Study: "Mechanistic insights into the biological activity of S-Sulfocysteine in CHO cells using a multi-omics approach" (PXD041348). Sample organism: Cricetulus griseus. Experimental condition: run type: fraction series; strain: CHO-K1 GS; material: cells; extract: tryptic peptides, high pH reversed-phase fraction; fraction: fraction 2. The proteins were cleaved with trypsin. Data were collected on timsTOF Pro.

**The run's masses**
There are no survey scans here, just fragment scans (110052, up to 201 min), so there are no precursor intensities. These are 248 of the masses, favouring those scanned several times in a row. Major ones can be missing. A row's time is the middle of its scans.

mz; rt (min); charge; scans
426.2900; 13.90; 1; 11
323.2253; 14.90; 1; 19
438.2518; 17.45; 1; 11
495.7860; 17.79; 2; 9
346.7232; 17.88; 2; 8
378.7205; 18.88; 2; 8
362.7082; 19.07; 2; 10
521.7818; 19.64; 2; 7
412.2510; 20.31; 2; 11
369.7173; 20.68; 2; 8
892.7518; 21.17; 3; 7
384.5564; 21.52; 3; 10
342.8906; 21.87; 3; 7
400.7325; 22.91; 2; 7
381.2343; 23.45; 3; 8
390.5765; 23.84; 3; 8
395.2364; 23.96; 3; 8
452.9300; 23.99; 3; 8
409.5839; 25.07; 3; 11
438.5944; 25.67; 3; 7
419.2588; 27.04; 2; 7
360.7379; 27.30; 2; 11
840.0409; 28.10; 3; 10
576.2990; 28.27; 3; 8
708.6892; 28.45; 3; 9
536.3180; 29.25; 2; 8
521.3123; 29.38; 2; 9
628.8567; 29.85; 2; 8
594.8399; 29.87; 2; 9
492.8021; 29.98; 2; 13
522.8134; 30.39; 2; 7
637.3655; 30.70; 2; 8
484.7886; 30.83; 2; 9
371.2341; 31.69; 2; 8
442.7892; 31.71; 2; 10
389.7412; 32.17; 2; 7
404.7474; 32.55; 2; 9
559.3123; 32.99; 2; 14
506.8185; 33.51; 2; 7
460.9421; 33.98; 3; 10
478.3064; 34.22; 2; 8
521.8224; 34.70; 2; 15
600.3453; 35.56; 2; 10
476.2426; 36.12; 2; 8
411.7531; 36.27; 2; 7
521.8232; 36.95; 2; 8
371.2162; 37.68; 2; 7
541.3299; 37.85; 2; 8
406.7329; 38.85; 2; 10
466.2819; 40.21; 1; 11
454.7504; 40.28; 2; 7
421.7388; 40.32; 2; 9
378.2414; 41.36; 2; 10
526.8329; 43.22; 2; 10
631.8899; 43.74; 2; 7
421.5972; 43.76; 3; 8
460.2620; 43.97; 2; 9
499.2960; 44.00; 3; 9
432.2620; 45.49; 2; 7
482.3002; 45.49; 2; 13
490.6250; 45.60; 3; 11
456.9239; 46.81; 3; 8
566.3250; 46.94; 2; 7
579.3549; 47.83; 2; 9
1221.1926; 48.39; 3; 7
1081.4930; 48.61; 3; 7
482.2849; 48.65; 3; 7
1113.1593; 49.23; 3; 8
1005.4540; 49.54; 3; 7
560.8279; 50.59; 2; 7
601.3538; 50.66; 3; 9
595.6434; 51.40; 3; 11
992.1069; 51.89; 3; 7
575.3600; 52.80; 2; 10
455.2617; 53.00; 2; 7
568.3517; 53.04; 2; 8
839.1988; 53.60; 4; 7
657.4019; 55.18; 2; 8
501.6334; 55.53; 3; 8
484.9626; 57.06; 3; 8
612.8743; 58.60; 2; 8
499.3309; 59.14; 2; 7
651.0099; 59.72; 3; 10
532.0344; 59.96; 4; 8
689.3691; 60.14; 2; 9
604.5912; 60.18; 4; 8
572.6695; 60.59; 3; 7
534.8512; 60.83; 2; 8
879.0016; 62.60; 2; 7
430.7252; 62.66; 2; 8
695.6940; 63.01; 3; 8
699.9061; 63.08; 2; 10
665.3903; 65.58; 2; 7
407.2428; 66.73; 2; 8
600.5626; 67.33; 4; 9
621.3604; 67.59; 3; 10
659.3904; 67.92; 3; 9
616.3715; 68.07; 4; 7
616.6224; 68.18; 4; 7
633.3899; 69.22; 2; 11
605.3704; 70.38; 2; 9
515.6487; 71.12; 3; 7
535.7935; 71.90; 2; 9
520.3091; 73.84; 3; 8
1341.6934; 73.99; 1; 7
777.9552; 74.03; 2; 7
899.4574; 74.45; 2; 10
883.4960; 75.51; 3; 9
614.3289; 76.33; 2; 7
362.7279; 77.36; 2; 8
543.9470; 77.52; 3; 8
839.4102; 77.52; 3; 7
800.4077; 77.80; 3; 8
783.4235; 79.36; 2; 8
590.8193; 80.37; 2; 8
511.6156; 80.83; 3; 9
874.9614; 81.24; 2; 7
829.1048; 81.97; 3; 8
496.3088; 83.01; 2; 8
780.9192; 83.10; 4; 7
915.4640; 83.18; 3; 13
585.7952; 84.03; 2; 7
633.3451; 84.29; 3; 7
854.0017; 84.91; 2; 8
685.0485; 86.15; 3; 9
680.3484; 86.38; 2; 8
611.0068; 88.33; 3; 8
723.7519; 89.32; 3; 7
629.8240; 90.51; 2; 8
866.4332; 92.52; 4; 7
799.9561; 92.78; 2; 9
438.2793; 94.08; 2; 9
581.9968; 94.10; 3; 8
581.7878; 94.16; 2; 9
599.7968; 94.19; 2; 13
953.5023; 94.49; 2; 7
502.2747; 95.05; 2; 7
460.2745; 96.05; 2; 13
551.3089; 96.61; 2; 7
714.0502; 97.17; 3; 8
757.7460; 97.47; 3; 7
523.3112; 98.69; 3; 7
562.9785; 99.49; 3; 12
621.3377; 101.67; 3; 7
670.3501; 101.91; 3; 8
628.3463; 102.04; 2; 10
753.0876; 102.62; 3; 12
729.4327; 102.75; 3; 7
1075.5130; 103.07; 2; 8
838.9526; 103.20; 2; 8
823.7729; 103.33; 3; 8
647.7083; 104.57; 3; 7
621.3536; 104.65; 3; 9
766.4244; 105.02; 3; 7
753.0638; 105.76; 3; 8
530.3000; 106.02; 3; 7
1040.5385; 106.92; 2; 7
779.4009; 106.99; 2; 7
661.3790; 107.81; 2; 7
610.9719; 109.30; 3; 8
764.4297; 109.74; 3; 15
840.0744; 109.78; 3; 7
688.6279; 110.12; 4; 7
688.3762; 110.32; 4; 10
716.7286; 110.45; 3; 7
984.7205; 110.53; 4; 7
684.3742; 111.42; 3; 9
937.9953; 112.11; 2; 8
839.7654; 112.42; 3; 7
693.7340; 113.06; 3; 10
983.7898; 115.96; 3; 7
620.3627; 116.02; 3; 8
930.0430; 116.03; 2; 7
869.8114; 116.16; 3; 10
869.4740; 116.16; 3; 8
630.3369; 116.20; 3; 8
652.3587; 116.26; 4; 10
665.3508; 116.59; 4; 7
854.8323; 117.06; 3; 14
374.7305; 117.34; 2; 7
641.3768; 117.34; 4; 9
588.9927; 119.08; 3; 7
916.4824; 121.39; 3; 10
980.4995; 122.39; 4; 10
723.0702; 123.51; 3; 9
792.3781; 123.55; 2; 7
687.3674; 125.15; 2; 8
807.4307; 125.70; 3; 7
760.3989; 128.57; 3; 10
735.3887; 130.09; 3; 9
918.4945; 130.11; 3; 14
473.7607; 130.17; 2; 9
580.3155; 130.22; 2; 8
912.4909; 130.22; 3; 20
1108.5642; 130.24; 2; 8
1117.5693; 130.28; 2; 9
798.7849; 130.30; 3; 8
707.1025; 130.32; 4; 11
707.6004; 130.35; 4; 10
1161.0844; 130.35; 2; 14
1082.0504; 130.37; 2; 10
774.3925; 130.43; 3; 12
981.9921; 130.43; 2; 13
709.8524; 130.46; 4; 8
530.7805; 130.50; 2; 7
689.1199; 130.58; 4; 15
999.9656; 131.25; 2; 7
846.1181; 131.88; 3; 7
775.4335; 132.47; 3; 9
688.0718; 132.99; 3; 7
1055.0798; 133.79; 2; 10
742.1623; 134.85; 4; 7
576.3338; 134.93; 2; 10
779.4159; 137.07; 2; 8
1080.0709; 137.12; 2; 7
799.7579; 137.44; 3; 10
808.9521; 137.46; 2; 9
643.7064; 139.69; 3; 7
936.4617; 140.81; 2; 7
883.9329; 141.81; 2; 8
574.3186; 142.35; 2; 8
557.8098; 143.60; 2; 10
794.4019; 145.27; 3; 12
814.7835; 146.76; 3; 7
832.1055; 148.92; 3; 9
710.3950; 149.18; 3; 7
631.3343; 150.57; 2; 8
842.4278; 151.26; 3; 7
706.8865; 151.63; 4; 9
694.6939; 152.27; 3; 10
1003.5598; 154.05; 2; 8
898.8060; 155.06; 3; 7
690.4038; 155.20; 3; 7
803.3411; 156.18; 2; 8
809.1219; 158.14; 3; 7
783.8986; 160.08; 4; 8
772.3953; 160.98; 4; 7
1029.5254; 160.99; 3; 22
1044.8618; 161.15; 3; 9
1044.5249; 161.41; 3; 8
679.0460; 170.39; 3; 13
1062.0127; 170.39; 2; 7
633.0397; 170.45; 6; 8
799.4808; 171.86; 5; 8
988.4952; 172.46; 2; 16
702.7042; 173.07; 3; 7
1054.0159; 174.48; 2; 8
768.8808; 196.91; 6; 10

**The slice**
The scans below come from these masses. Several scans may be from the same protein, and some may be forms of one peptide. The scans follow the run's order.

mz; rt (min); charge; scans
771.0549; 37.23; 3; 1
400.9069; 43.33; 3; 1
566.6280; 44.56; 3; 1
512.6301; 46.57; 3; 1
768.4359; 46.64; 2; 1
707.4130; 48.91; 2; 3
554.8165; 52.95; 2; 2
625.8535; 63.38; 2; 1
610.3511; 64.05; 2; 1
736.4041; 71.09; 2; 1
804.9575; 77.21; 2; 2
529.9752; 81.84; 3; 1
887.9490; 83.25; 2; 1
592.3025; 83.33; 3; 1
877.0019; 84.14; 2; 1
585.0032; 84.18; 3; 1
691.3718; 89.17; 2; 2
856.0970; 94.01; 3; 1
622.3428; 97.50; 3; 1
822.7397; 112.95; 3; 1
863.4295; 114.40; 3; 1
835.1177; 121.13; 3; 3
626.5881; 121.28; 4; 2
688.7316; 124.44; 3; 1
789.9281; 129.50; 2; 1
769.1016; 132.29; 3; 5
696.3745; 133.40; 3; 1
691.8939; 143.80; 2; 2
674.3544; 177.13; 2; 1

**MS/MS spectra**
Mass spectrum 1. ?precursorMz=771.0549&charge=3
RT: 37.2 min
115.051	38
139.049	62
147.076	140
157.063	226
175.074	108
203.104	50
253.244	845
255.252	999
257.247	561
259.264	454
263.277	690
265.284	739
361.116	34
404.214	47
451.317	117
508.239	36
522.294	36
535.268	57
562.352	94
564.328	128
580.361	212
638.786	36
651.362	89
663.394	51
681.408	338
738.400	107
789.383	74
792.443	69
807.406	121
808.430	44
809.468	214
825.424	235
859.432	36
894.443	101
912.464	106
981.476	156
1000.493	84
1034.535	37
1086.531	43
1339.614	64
Candidates, best first:
#1 (+304.21)-ASTSSSSSSSSNQQTEK(+304.21) | confident
From: E2 ubiquitin-conjugating enzyme (LOC100767156, A0A8C2QCM6)
Assignments:
y1	451.32
y2-H2O	562.35
b3	564.33
y2	580.36
b4	651.36
y3-H2O	663.39
y3	681.41
b5	738.40
y4-NH3	792.44
b6-H2O	807.41
y4	809.47
b6	825.42
b7-H2O	894.44
b7	912.46
b8-H2O	981.48
y6-NH3	1034.54
b9	1086.53

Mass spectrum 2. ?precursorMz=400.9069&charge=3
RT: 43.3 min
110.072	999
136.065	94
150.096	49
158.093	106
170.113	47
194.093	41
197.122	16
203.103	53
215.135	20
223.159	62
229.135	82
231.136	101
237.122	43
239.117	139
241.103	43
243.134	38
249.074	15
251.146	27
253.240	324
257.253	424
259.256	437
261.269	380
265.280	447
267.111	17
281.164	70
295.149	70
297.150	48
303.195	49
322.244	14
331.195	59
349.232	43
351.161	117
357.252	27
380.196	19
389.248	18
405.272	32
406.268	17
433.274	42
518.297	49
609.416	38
Candidates, best first:
#1 (+304.21)-QLHEITR | probable
From: Ubiquitin carboxyl-terminal hydrolase 24 (Usp24, A0A9J7GRV1)
Assignments:
imm(H)	110.07
y1-NH3	158.09
internal-LHE	380.20
y3	389.25
a1	405.27
b1	433.27
y4	518.30

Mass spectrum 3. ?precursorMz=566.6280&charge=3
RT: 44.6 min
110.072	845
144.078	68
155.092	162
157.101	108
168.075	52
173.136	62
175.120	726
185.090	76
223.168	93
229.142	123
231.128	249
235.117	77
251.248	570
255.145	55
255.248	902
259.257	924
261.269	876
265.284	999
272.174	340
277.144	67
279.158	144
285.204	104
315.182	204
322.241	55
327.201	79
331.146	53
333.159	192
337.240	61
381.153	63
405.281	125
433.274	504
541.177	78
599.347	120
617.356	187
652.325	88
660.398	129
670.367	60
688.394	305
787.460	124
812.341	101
Candidates, best first:
#1 (+304.21)-QPSAVVC(+57.02)HQDPR | confident
From: Inactive rhomboid protein (Rhbdf2, A0A8C2QEV3)
Assignments:
imm(H)	110.07
y1	175.12
y2-NH3	255.15
y2	272.17
internal-HQD	381.15
a1	405.28
b1	433.27
b3-H2O	599.35
b3	617.36
y5	652.33
a4	660.40
b4	688.39
b5	787.46
y6	812.34

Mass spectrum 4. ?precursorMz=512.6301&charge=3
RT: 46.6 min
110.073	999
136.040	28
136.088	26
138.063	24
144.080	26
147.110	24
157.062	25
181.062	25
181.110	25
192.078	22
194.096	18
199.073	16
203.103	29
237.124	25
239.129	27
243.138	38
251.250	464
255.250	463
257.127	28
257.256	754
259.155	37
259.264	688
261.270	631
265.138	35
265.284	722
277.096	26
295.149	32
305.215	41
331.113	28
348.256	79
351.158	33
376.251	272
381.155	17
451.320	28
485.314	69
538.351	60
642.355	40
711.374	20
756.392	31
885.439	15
Candidates, best first:
#1 (+304.21)-AHENEISK(+304.21) | confident
From: Decorin (H671_1g2241, A0A061IKY1)
Assignments:
imm(H)	110.07
intact tag	305.22
a1	348.26
b1	376.25
y1	451.32
a2	485.31
y2	538.35
b3	642.36
b4	756.39
b5	885.44

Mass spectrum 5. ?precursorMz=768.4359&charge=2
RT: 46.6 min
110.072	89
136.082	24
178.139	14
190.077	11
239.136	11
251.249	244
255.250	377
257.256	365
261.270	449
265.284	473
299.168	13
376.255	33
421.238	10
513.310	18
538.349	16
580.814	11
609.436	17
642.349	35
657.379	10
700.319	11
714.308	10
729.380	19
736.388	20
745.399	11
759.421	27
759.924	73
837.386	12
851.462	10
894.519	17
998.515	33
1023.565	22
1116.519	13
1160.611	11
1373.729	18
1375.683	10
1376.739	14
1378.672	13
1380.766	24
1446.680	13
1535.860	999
Same neutral mass as scan 4, in a different charge state and at about the same time. The peaks in common include scan 4's b1, b3 and y2.
Candidates, best first:
#1 (+304.21)-AHENEISK(+304.21) | probable
From: Decorin (H671_1g2241, A0A061IKY1)
Assignments:
imm(H)	110.07
b1	376.26
b2	513.31
y2	538.35
y7 2+	580.81
b3	642.35
precursor-H2O 2+	759.42
precursor-NH3 2+	759.92
y5	894.52
b6	998.52
y6	1023.57
y7	1160.61
precursor	1535.86

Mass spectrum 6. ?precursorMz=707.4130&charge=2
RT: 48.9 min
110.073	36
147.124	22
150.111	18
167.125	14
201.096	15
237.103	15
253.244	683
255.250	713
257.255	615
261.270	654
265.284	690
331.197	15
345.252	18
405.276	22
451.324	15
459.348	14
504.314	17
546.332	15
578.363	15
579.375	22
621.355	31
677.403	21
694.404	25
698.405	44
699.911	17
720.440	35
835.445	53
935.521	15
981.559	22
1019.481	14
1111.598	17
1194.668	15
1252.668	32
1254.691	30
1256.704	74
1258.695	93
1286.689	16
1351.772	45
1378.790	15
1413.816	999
Candidates, best first:
#1 (+304.21)-QSTVDQK(+304.21) | probable
From: non-specific serine/threonine protein kinase (Map4k4, A0A9J7EZ53)
Assignments:
a1	405.28
y1	451.32
y2	579.38
b3	621.36
y3	694.40
precursor-H2O 2+	698.41
b5	835.45
y6	981.56
precursor	1413.82

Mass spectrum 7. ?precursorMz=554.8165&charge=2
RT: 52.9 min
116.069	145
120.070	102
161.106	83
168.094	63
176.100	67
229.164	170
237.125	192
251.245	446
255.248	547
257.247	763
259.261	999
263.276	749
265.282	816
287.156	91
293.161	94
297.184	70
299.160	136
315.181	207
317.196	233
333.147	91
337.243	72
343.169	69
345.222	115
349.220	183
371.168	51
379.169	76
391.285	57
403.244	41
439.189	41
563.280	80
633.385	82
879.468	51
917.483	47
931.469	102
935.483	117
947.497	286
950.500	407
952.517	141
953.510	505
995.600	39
Candidates, best first:
#1 (+304.21)-QLSVSDR | probable
From: Ubiquitin carboxyl-terminal hydrolase 24 (Usp24, A0A9J7GRV1)
Assignments:
y5	563.28
b3	633.39
b6-NH3	917.48

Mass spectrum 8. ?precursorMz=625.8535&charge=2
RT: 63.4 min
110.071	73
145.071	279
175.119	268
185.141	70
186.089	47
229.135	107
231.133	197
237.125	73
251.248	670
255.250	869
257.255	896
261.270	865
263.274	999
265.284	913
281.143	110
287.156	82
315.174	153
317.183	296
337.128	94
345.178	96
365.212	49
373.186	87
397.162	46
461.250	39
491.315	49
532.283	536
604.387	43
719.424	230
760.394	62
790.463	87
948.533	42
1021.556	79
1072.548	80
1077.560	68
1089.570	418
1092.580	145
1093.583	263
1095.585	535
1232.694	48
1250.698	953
Candidates, best first:
#1 (+304.21)-SVLDATGQR | probable
From: Inactive rhomboid protein (Rhbdf2, A0A8C2QEV3)
Assignments:
y1	175.12
y4	461.25
b2	491.32
y5	532.28
b4	719.42
y7	760.39
b5	790.46
b7	948.53
precursor	1250.70

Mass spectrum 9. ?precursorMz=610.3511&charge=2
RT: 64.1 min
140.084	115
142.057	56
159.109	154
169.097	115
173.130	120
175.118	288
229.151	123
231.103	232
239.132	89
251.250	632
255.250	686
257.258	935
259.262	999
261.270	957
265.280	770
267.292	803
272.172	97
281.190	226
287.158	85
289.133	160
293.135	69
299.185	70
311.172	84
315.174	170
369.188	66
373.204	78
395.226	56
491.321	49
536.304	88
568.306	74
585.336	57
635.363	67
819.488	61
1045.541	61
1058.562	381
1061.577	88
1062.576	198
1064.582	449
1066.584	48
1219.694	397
Candidates, best first:
#1 (+304.21)-SVSLQEPR | probable
From: Inactive rhomboid protein (Rhbdf2, A0A8C2QEV3)
Assignments:
y1	175.12
y2	272.17
b2	491.32
b5	819.49
precursor	1219.69

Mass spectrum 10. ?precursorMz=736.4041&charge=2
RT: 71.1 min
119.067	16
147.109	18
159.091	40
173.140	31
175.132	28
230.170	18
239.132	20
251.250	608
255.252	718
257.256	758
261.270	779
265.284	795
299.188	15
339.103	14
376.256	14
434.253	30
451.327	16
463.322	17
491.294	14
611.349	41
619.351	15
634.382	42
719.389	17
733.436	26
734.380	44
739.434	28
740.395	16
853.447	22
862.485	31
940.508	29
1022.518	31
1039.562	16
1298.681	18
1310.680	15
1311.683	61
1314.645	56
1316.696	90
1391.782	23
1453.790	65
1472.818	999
Candidates, best first:
#1 (+304.21)-WQDGTEK(+304.21) | probable
From: Inactive rhomboid protein (Rhbdf2, A0A8C2QEV3)
Assignments:
imm(W)	159.09
y1	451.33
b1	491.29
b2	619.35
b3	734.38
y5	853.45

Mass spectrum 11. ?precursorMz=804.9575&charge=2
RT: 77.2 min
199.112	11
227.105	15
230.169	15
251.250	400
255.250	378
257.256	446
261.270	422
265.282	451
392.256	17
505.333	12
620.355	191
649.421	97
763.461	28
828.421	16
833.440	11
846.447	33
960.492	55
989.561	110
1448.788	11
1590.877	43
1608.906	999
Candidates, best first:
#1 (+304.21)-SEVPDPTQK(+304.21) | possible
From: non-specific serine/threonine protein kinase (Map4k4, A0A9J7EZ53), if the peptide is right
Assignments:
b3	620.36
y6	989.56
precursor	1608.91

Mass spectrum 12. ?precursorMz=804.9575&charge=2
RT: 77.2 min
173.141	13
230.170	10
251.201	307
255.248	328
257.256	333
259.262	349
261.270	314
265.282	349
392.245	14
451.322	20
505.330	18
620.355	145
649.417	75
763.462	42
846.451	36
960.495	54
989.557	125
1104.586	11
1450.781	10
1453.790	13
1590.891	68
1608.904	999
Candidates, best first:
#1 (+304.21)-SEVPDPTQK(+304.21) | probable
From: non-specific serine/threonine protein kinase (Map4k4, A0A9J7EZ53)
Assignments:
b1	392.25
y1	451.32
b3	620.36
y6	989.56
precursor	1608.90

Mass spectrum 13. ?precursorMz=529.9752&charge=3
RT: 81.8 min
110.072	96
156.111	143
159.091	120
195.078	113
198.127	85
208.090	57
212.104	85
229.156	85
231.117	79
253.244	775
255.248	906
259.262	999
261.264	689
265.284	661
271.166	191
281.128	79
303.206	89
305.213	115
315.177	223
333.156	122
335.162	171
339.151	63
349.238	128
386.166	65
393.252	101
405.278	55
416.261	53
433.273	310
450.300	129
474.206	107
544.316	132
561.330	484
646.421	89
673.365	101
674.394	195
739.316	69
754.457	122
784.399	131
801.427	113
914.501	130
Candidates, best first:
#1 (+304.21)-QQLLQEQQLR | confident
From: non-specific serine/threonine protein kinase (Map4k4, A0A9J7EZ53)
Assignments:
intact tag	305.21
a1	405.28
y3	416.26
b1	433.27
y4	544.32
b2	561.33
a3	646.42
y5	673.37
y6-NH3	784.40
y6	801.43
y7	914.50

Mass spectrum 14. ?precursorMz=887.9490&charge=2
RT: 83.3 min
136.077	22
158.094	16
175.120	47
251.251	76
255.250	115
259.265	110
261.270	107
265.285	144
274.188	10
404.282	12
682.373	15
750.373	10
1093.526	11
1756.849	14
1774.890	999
Candidates, best first:
#1 (+304.21)-VYDQTNPYTDVR | probable
From: Ubiquitin carboxyl-terminal hydrolase 24 (Usp24, A0A9J7GRV1)
Assignments:
imm(Y)	136.08
y1-NH3	158.09
y1	175.12
y2	274.19
b1	404.28
b3	682.37
y6	750.37
y9	1093.53
precursor	1774.89

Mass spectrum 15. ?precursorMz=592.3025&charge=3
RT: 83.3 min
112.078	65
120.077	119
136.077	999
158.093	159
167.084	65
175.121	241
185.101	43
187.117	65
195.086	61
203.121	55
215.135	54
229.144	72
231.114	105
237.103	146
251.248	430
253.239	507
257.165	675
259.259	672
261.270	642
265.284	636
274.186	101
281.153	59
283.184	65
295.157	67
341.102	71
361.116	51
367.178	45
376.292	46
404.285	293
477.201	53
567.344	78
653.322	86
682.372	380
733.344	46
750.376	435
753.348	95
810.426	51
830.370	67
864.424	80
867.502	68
Same neutral mass as scan 14, at another charge and at about the same time. Recurring here: scan 14's b1, b3, y1, y2 and y6.
Candidates, best first:
#1 (+304.21)-VYDQTNPYTDVR | confident
From: Ubiquitin carboxyl-terminal hydrolase 24 (Usp24, A0A9J7GRV1)
Assignments:
imm(Y)	136.08
y1-NH3	158.09
y1	175.12
y2-NH3	257.17
y2	274.19
y6-NH3 2+	367.18
a1	376.29
b1	404.29
b2	567.34
y5	653.32
b3	682.37
y6-NH3	733.34
y6	750.38
b4	810.43
y7	864.42

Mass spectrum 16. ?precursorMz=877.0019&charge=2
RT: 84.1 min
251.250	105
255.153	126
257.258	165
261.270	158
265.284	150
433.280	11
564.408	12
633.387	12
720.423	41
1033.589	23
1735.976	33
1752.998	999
Candidates, best first:
#1 (+304.21)-QSLSPEQDIK(+304.21) | probable
From: Acyl-coenzyme A thioesterase 9 (H671_xg20731, A0A061HZ82)
Assignments:
b1	433.28
y2	564.41
b3	633.39
b4	720.42
y6	1033.59
precursor	1753.00

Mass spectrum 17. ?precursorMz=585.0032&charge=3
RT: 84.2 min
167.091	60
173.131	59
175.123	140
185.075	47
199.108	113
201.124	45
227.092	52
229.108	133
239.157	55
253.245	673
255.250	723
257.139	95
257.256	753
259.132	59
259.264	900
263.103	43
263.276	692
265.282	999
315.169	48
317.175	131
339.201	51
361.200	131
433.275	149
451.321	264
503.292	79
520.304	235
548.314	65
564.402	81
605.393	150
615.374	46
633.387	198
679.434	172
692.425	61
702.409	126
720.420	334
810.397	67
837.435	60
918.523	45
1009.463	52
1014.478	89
The same neutral mass as scan 16, in a different charge state and at about the same time. Recurring here: scan 16's b1, b3, b4 and y2.
Candidates, best first:
#1 (+304.21)-QSLSPEQDIK(+304.21) | confident
From: Acyl-coenzyme A thioesterase 9 (H671_xg20731, A0A061HZ82)
Assignments:
b1	433.28
y1	451.32
b2	520.30
y2	564.40
a3	605.39
b3-H2O	615.37
b3	633.39
y3	679.43
a4	692.43
b4-H2O	702.41
b4	720.42
y5-H2O	918.52

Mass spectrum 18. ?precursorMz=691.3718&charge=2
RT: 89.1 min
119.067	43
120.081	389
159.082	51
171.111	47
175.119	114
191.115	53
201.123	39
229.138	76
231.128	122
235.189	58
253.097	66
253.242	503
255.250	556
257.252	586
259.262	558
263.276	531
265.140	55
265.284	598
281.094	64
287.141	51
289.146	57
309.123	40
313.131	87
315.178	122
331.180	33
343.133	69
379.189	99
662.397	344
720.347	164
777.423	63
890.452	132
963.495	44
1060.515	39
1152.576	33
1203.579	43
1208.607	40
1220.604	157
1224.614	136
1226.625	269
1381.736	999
Candidates, best first:
#1 (+304.21)-NGEDLGVAFR | confident
From: Heterogeneous nuclear ribonucleoprotein U-like protein 2 (Hnrnpul2, A0A8C2MC73)
Assignments:
imm(F)	120.08
y1	175.12
y6	662.40
b4	720.35
y7	777.42
b6	890.45
y9	963.50
precursor	1381.74

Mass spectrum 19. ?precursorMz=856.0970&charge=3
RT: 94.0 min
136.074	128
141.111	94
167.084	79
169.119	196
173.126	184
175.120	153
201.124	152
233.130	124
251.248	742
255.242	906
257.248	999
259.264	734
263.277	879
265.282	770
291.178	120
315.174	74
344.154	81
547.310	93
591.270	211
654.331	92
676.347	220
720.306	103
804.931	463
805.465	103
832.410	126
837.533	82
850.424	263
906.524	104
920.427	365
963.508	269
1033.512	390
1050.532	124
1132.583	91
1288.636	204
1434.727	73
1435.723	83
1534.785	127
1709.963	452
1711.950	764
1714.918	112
Candidates, best first:
#1 (+304.21)-NQESSLSQQQVLSLEQQC(+57.02)R | confident
From: Golgin subfamily A member 1 (Golga1, G3HZI4)
Assignments:
y1	175.12
internal-SQQ	344.15
b2	547.31
y4	591.27
b3	676.35
y5	720.31
b5-H2O	832.41
b5	850.42
y7	920.43
b6	963.51
y8	1033.51
b7	1050.53
y9	1132.58
b9-H2O	1288.64
b10	1434.73
b10 M+1	1435.72

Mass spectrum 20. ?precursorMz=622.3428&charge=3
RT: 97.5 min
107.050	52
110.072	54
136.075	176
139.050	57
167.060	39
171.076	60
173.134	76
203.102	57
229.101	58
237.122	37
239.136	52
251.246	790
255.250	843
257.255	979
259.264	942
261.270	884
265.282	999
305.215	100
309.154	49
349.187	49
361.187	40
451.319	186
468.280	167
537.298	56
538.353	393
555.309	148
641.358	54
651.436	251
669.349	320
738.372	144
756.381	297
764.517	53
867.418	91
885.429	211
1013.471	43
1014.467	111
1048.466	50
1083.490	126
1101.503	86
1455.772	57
Candidates, best first:
#1 (+304.21)-YSNSEESLLSK(+304.21) | confident
From: Phosphatidylinositol 4-kinase alpha (Pi4ka, A0A8C2LZB0)
Assignments:
imm(Y)	136.08
intact tag	305.22
y1	451.32
b1	468.28
b2-H2O	537.30
y2	538.35
b2	555.31
a3	641.36
y3	651.44
b3	669.35
b4-H2O	738.37
b4	756.38
y4	764.52
b5-H2O	867.42
b5	885.43
b6	1014.47
b7-H2O	1083.49
b7	1101.50

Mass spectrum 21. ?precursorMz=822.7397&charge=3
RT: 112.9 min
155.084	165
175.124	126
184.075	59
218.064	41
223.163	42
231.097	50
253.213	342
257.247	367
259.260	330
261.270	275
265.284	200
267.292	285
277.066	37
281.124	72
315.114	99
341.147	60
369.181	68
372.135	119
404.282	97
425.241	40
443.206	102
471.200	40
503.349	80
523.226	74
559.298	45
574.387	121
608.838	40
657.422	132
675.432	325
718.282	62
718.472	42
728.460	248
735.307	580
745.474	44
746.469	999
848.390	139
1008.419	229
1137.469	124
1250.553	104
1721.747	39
Candidates, best first:
#1 (+304.21)-VVATAPGC(+57.02)GVIEC(+57.02)IPDC(+57.02)TSR | confident
From: Phosphatidylinositol 4-kinase alpha (Pi4ka, A0A8C2LZB0)
Assignments:
internal-PGC(+57.02)G	372.14
b1	404.28
internal-PGC(+57.02)GV	471.20
b2	503.35
y4	523.23
b3	574.39
b4-H2O	657.42
b4	675.43
y6-NH3	718.28
a5	718.47
b5-H2O	728.46
y6	735.31
b5	746.47
y7	848.39
y8	1008.42
y9	1137.47
y10	1250.55

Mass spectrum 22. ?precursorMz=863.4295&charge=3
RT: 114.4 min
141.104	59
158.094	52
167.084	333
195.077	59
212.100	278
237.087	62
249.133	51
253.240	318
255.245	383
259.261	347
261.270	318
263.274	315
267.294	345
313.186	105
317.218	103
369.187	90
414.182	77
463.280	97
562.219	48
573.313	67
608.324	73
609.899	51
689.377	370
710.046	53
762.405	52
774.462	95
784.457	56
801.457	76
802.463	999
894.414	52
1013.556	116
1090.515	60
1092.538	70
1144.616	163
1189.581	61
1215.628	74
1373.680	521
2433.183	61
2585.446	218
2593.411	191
Candidates, best first:
#1 (+304.21)-TGPEIPNMAPSVTNNADLTDAR | probable
From: Golgin subfamily A member 1 (Golga1, G3HZI4)
Assignments:
y1-NH3	158.09
internal-PNMA	414.18
b2	463.28
b4	689.38
b5-H2O	784.46
b5	802.46
b7	1013.56
y10	1090.52
b8	1144.62
y11	1189.58
b9	1215.63
y13	1373.68

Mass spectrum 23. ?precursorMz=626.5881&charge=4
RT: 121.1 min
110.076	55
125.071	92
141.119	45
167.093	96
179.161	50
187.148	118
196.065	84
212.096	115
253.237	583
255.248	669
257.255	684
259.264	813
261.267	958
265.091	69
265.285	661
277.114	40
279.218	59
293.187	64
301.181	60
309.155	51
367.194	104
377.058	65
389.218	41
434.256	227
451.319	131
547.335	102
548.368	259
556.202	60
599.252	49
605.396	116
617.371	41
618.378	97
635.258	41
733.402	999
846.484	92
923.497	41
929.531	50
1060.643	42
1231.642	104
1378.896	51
Candidates, best first:
#1 (+304.21)-ELADITLDPPPNC(+57.02)SAGPK(+304.21) | confident
From: E2 ubiquitin-conjugating enzyme (LOC100767156, A0A8C2QCM6)
Assignments:
internal-PPN	309.16
b1	434.26
y1	451.32
b2	547.34
y2	548.37
y3	605.40
b3	618.38
b4	733.40
b5	846.48
y6	923.50
b6-H2O	929.53
y9	1231.64

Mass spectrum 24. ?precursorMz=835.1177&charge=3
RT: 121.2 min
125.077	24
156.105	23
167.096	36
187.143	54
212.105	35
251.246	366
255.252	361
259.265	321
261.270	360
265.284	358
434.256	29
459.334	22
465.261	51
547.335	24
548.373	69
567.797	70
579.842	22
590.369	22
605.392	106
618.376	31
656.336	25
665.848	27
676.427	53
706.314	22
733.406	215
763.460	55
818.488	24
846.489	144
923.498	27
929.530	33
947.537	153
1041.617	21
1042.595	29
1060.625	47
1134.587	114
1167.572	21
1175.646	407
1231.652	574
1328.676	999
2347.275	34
The same neutral mass as scan 23, at another charge and at about the same time. Shared peaks include that scan's b2, b3, b4, b5, y2, y3, y6 and y9.
Candidates, best first:
#1 (+304.21)-ELADITLDPPPNC(+57.02)SAGPK(+304.21) | confident
From: E2 ubiquitin-conjugating enzyme (LOC100767156, A0A8C2QCM6)
Assignments:
b1	434.26
b2	547.34
y2	548.37
y8 2+	567.80
y3	605.39
b3	618.38
y10-NH3 2+	656.34
y4	676.43
b4	733.41
y5	763.46
a5	818.49
b5	846.49
y6	923.50
b6-H2O	929.53
b6	947.54
b7-H2O	1042.60
b7	1060.63
y8	1134.59
b8	1175.65
y9	1231.65
y10	1328.68

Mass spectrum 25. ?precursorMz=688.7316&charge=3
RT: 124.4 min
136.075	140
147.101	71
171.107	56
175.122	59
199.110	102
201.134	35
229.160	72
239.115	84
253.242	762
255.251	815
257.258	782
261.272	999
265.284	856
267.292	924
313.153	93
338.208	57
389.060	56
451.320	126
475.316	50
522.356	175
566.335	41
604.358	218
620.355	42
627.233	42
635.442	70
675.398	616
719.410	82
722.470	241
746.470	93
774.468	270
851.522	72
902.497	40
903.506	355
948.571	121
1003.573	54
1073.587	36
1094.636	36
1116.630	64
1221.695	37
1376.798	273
Candidates, best first:
#1 (+304.21)-GLEAVEVNPESLAK(+304.21) | confident
From: Zinc finger, ZZ-type with EF hand domain 1 (Zzef1, A0A8C2LRF9)
Assignments:
y1	451.32
b2	475.32
y2	522.36
b3	604.36
y3	635.44
b4	675.40
y4	722.47
a5	746.47
b5	774.47
y5	851.52
b6	903.51
y6	948.57
b8	1116.63

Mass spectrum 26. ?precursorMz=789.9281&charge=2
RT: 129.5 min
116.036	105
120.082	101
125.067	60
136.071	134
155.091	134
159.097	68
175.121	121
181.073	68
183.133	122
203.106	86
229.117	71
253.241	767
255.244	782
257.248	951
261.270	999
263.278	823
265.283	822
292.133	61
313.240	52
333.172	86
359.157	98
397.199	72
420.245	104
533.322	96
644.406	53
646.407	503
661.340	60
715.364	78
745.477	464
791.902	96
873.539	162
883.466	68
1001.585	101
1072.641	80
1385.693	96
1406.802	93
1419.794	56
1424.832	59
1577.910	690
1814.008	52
Candidates, best first:
#1 (+304.21)-DLLVQQASQC(+57.02)L | confident
From: Heterogeneous nuclear ribonucleoprotein U-like protein 2 (Hnrnpul2, A0A8C2MC73)
Assignments:
y2	292.13
b1	420.25
b2	533.32
b3	646.41
b4	745.48
b5	873.54
b6	1001.59
b7	1072.64

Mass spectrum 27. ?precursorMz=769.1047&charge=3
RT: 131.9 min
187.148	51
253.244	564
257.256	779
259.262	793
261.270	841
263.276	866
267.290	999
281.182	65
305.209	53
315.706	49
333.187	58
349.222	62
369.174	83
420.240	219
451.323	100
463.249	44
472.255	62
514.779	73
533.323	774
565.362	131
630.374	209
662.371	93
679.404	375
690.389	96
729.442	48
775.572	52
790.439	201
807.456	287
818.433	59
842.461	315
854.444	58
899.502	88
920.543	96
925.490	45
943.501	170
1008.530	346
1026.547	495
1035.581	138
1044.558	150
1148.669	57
Candidates, best first:
#1 (+304.21)-DLPPDTTLLDLQNNK(+304.21) | confident
From: Decorin (H671_1g2241, A0A061IKY1)
Assignments:
b1	420.24
y1	451.32
b2	533.32
y2	565.36
b3	630.37
y3-NH3	662.37
y3	679.40
y4-NH3	790.44
y4	807.46
b5	842.46
y5	920.54
b6-H2O	925.49
b6	943.50
b7-H2O	1026.55
y6	1035.58
b7	1044.56
y7	1148.67

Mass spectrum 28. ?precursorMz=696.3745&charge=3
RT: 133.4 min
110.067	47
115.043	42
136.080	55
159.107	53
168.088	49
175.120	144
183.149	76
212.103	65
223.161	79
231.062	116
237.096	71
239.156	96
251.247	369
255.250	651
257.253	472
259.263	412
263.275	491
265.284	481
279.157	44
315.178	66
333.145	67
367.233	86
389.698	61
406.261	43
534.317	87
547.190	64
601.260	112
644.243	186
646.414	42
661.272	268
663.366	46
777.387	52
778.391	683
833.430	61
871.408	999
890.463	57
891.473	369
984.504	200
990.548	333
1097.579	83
Candidates, best first:
#1 (+304.21)-TQEDLVIIPIPNC(+57.02)DR | confident
From: Insulin-like growth factor-binding protein 4 (Igfbp4, G3I5N6)
Assignments:
y1	175.12
internal-PN	212.10
b1	406.26
b2	534.32
y4-NH3	547.19
y5-NH3	644.24
y5	661.27
b3	663.37
b4	778.39
y7	871.41
b5	891.47
y8	984.50
b6	990.55
y9	1097.58

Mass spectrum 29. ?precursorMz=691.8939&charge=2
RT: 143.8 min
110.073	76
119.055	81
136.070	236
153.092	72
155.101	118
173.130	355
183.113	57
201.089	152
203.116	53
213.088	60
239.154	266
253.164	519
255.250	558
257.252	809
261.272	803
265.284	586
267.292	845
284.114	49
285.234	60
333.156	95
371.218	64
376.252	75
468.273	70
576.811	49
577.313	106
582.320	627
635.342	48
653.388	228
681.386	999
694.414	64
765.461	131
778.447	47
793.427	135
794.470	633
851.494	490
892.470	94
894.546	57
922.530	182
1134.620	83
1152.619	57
Candidates, best first:
#1 (+304.21)-YNVLGAETVL | confident
From: Heterogeneous nuclear ribonucleoprotein U-like protein 2 (Hnrnpul2, A0A8C2MC73)
Assignments:
b1	468.27
b2	582.32
a3	653.39
b3	681.39
b4	794.47
b5	851.49
b6	922.53
b8	1152.62

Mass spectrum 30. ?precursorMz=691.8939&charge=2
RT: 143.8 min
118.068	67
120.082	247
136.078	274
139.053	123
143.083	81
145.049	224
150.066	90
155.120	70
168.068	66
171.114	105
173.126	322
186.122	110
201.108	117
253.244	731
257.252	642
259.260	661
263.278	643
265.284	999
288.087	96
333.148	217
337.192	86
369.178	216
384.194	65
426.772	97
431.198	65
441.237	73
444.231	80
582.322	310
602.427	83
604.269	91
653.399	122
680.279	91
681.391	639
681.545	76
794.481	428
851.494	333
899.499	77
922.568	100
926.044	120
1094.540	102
Candidates, best first:
#1 (+304.21)-YNVLGAETVL | possible
From: Heterogeneous nuclear ribonucleoprotein U-like protein 2 (Hnrnpul2, A0A8C2MC73), if the peptide is right
Assignments:
imm(Y)	136.08
b2	582.32
a3	653.40
b3	681.39
b4	794.48
b5	851.49

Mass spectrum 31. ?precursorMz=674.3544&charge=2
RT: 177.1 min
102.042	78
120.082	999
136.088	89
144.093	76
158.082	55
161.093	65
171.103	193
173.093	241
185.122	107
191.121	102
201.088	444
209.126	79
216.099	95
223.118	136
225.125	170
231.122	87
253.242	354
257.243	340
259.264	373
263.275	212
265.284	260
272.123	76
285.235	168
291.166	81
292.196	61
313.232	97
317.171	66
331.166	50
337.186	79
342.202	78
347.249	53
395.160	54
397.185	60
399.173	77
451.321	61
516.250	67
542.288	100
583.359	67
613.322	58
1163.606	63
Candidates, best first: unidentified

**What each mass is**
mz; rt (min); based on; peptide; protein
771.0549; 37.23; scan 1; (+304.21)-ASTSSSSSSSSNQQTEK(+304.21); E2 ubiquitin-conjugating enzyme (A0A8C2QCM6)
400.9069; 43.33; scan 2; (+304.21)-QLHEITR; Usp24
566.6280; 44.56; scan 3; (+304.21)-QPSAVVC(+57.02)HQDPR; Rhbdf2
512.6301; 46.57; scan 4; (+304.21)-AHENEISK(+304.21); Decorin (A0A061IKY1)
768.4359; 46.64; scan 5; (+304.21)-AHENEISK(+304.21); Decorin (A0A061IKY1)
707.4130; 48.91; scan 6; (+304.21)-QSTVDQK(+304.21); Map4k4
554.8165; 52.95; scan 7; (+304.21)-QLSVSDR; Usp24
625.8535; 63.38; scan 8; (+304.21)-SVLDATGQR; Rhbdf2
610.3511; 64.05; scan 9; (+304.21)-SVSLQEPR; Rhbdf2
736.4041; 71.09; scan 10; (+304.21)-WQDGTEK(+304.21); Rhbdf2
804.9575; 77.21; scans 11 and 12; (+304.21)-SEVPDPTQK(+304.21); Map4k4
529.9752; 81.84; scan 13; (+304.21)-QQLLQEQQLR; Map4k4
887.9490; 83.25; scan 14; (+304.21)-VYDQTNPYTDVR; Usp24
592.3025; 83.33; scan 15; (+304.21)-VYDQTNPYTDVR; Usp24
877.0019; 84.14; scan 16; (+304.21)-QSLSPEQDIK(+304.21); Acyl-coenzyme A thioesterase 9 (A0A061HZ82)
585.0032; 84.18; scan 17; (+304.21)-QSLSPEQDIK(+304.21); Acyl-coenzyme A thioesterase 9 (A0A061HZ82)
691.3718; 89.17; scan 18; (+304.21)-NGEDLGVAFR; Hnrnpul2
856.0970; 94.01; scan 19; (+304.21)-NQESSLSQQQVLSLEQQC(+57.02)R; Golga1
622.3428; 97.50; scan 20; (+304.21)-YSNSEESLLSK(+304.21); Pi4ka
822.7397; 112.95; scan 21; (+304.21)-VVATAPGC(+57.02)GVIEC(+57.02)IPDC(+57.02)TSR; Pi4ka
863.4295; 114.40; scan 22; (+304.21)-TGPEIPNMAPSVTNNADLTDAR; Golga1
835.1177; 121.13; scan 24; (+304.21)-ELADITLDPPPNC(+57.02)SAGPK(+304.21); E2 ubiquitin-conjugating enzyme (A0A8C2QCM6)
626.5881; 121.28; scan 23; (+304.21)-ELADITLDPPPNC(+57.02)SAGPK(+304.21); E2 ubiquitin-conjugating enzyme (A0A8C2QCM6)
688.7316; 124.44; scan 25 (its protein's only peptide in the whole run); (+304.21)-GLEAVEVNPESLAK(+304.21); Zzef1 (rests on one peptide)
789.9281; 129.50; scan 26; (+304.21)-DLLVQQASQC(+57.02)L; Hnrnpul2
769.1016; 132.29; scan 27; (+304.21)-DLPPDTTLLDLQNNK(+304.21); Decorin (A0A061IKY1)
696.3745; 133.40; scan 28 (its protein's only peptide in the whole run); (+304.21)-TQEDLVIIPIPNC(+57.02)DR; Igfbp4 (rests on one peptide)
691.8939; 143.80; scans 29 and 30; (+304.21)-YNVLGAETVL; Hnrnpul2
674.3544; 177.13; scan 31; not assigned; -

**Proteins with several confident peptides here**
- Scans 1, 23 and 24: 2 peptides of E2 ubiquitin-conjugating enzyme (LOC100767156, A0A8C2QCM6). These scans cover residues 8-24 and 55-72 of its 193 residues.
- Scans 2, 7, 14 and 15: 3 peptides of Ubiquitin carboxyl-terminal hydrolase 24 (Usp24, A0A9J7GRV1). These scans cover residues 635-641, 1294-1300 and 2025-2036 of its 2628 residues.
- Scans 3, 8, 9 and 10: 4 peptides of Inactive rhomboid protein (Rhbdf2, A0A8C2QEV3). These scans cover residues 58-65, 68-74, 226-234 and 512-523 of its 825 residues.
- Scans 4, 5 and 27: 2 peptides of Decorin (H671_1g2241, A0A061IKY1). These scans cover residues 121-135 and 200-207 of its 772 residues.
- Scans 6, 12 and 13: 3 peptides of non-specific serine/threonine protein kinase (Map4k4, A0A9J7EZ53). These scans cover residues 373-382, 678-686 and 920-926 of its 1392 residues. Scan 11 may belong here too.
- Scans 18, 26 and 29: 3 peptides of Heterogeneous nuclear ribonucleoprotein U-like protein 2 (Hnrnpul2, A0A8C2MC73). These scans cover residues 377-386, 479-488 and 507-517 of its 745 residues. Scan 30 may belong here too.
- Scans 19 and 22: 2 peptides of Golgin subfamily A member 1 (Golga1, G3HZI4). These scans cover residues 391-409 and 661-682 of its 758 residues.
- Scans 20 and 21: 2 peptides of Phosphatidylinositol 4-kinase alpha (Pi4ka, A0A8C2LZB0). These scans cover residues 193-203 and 1882-1901 of its 2098 residues.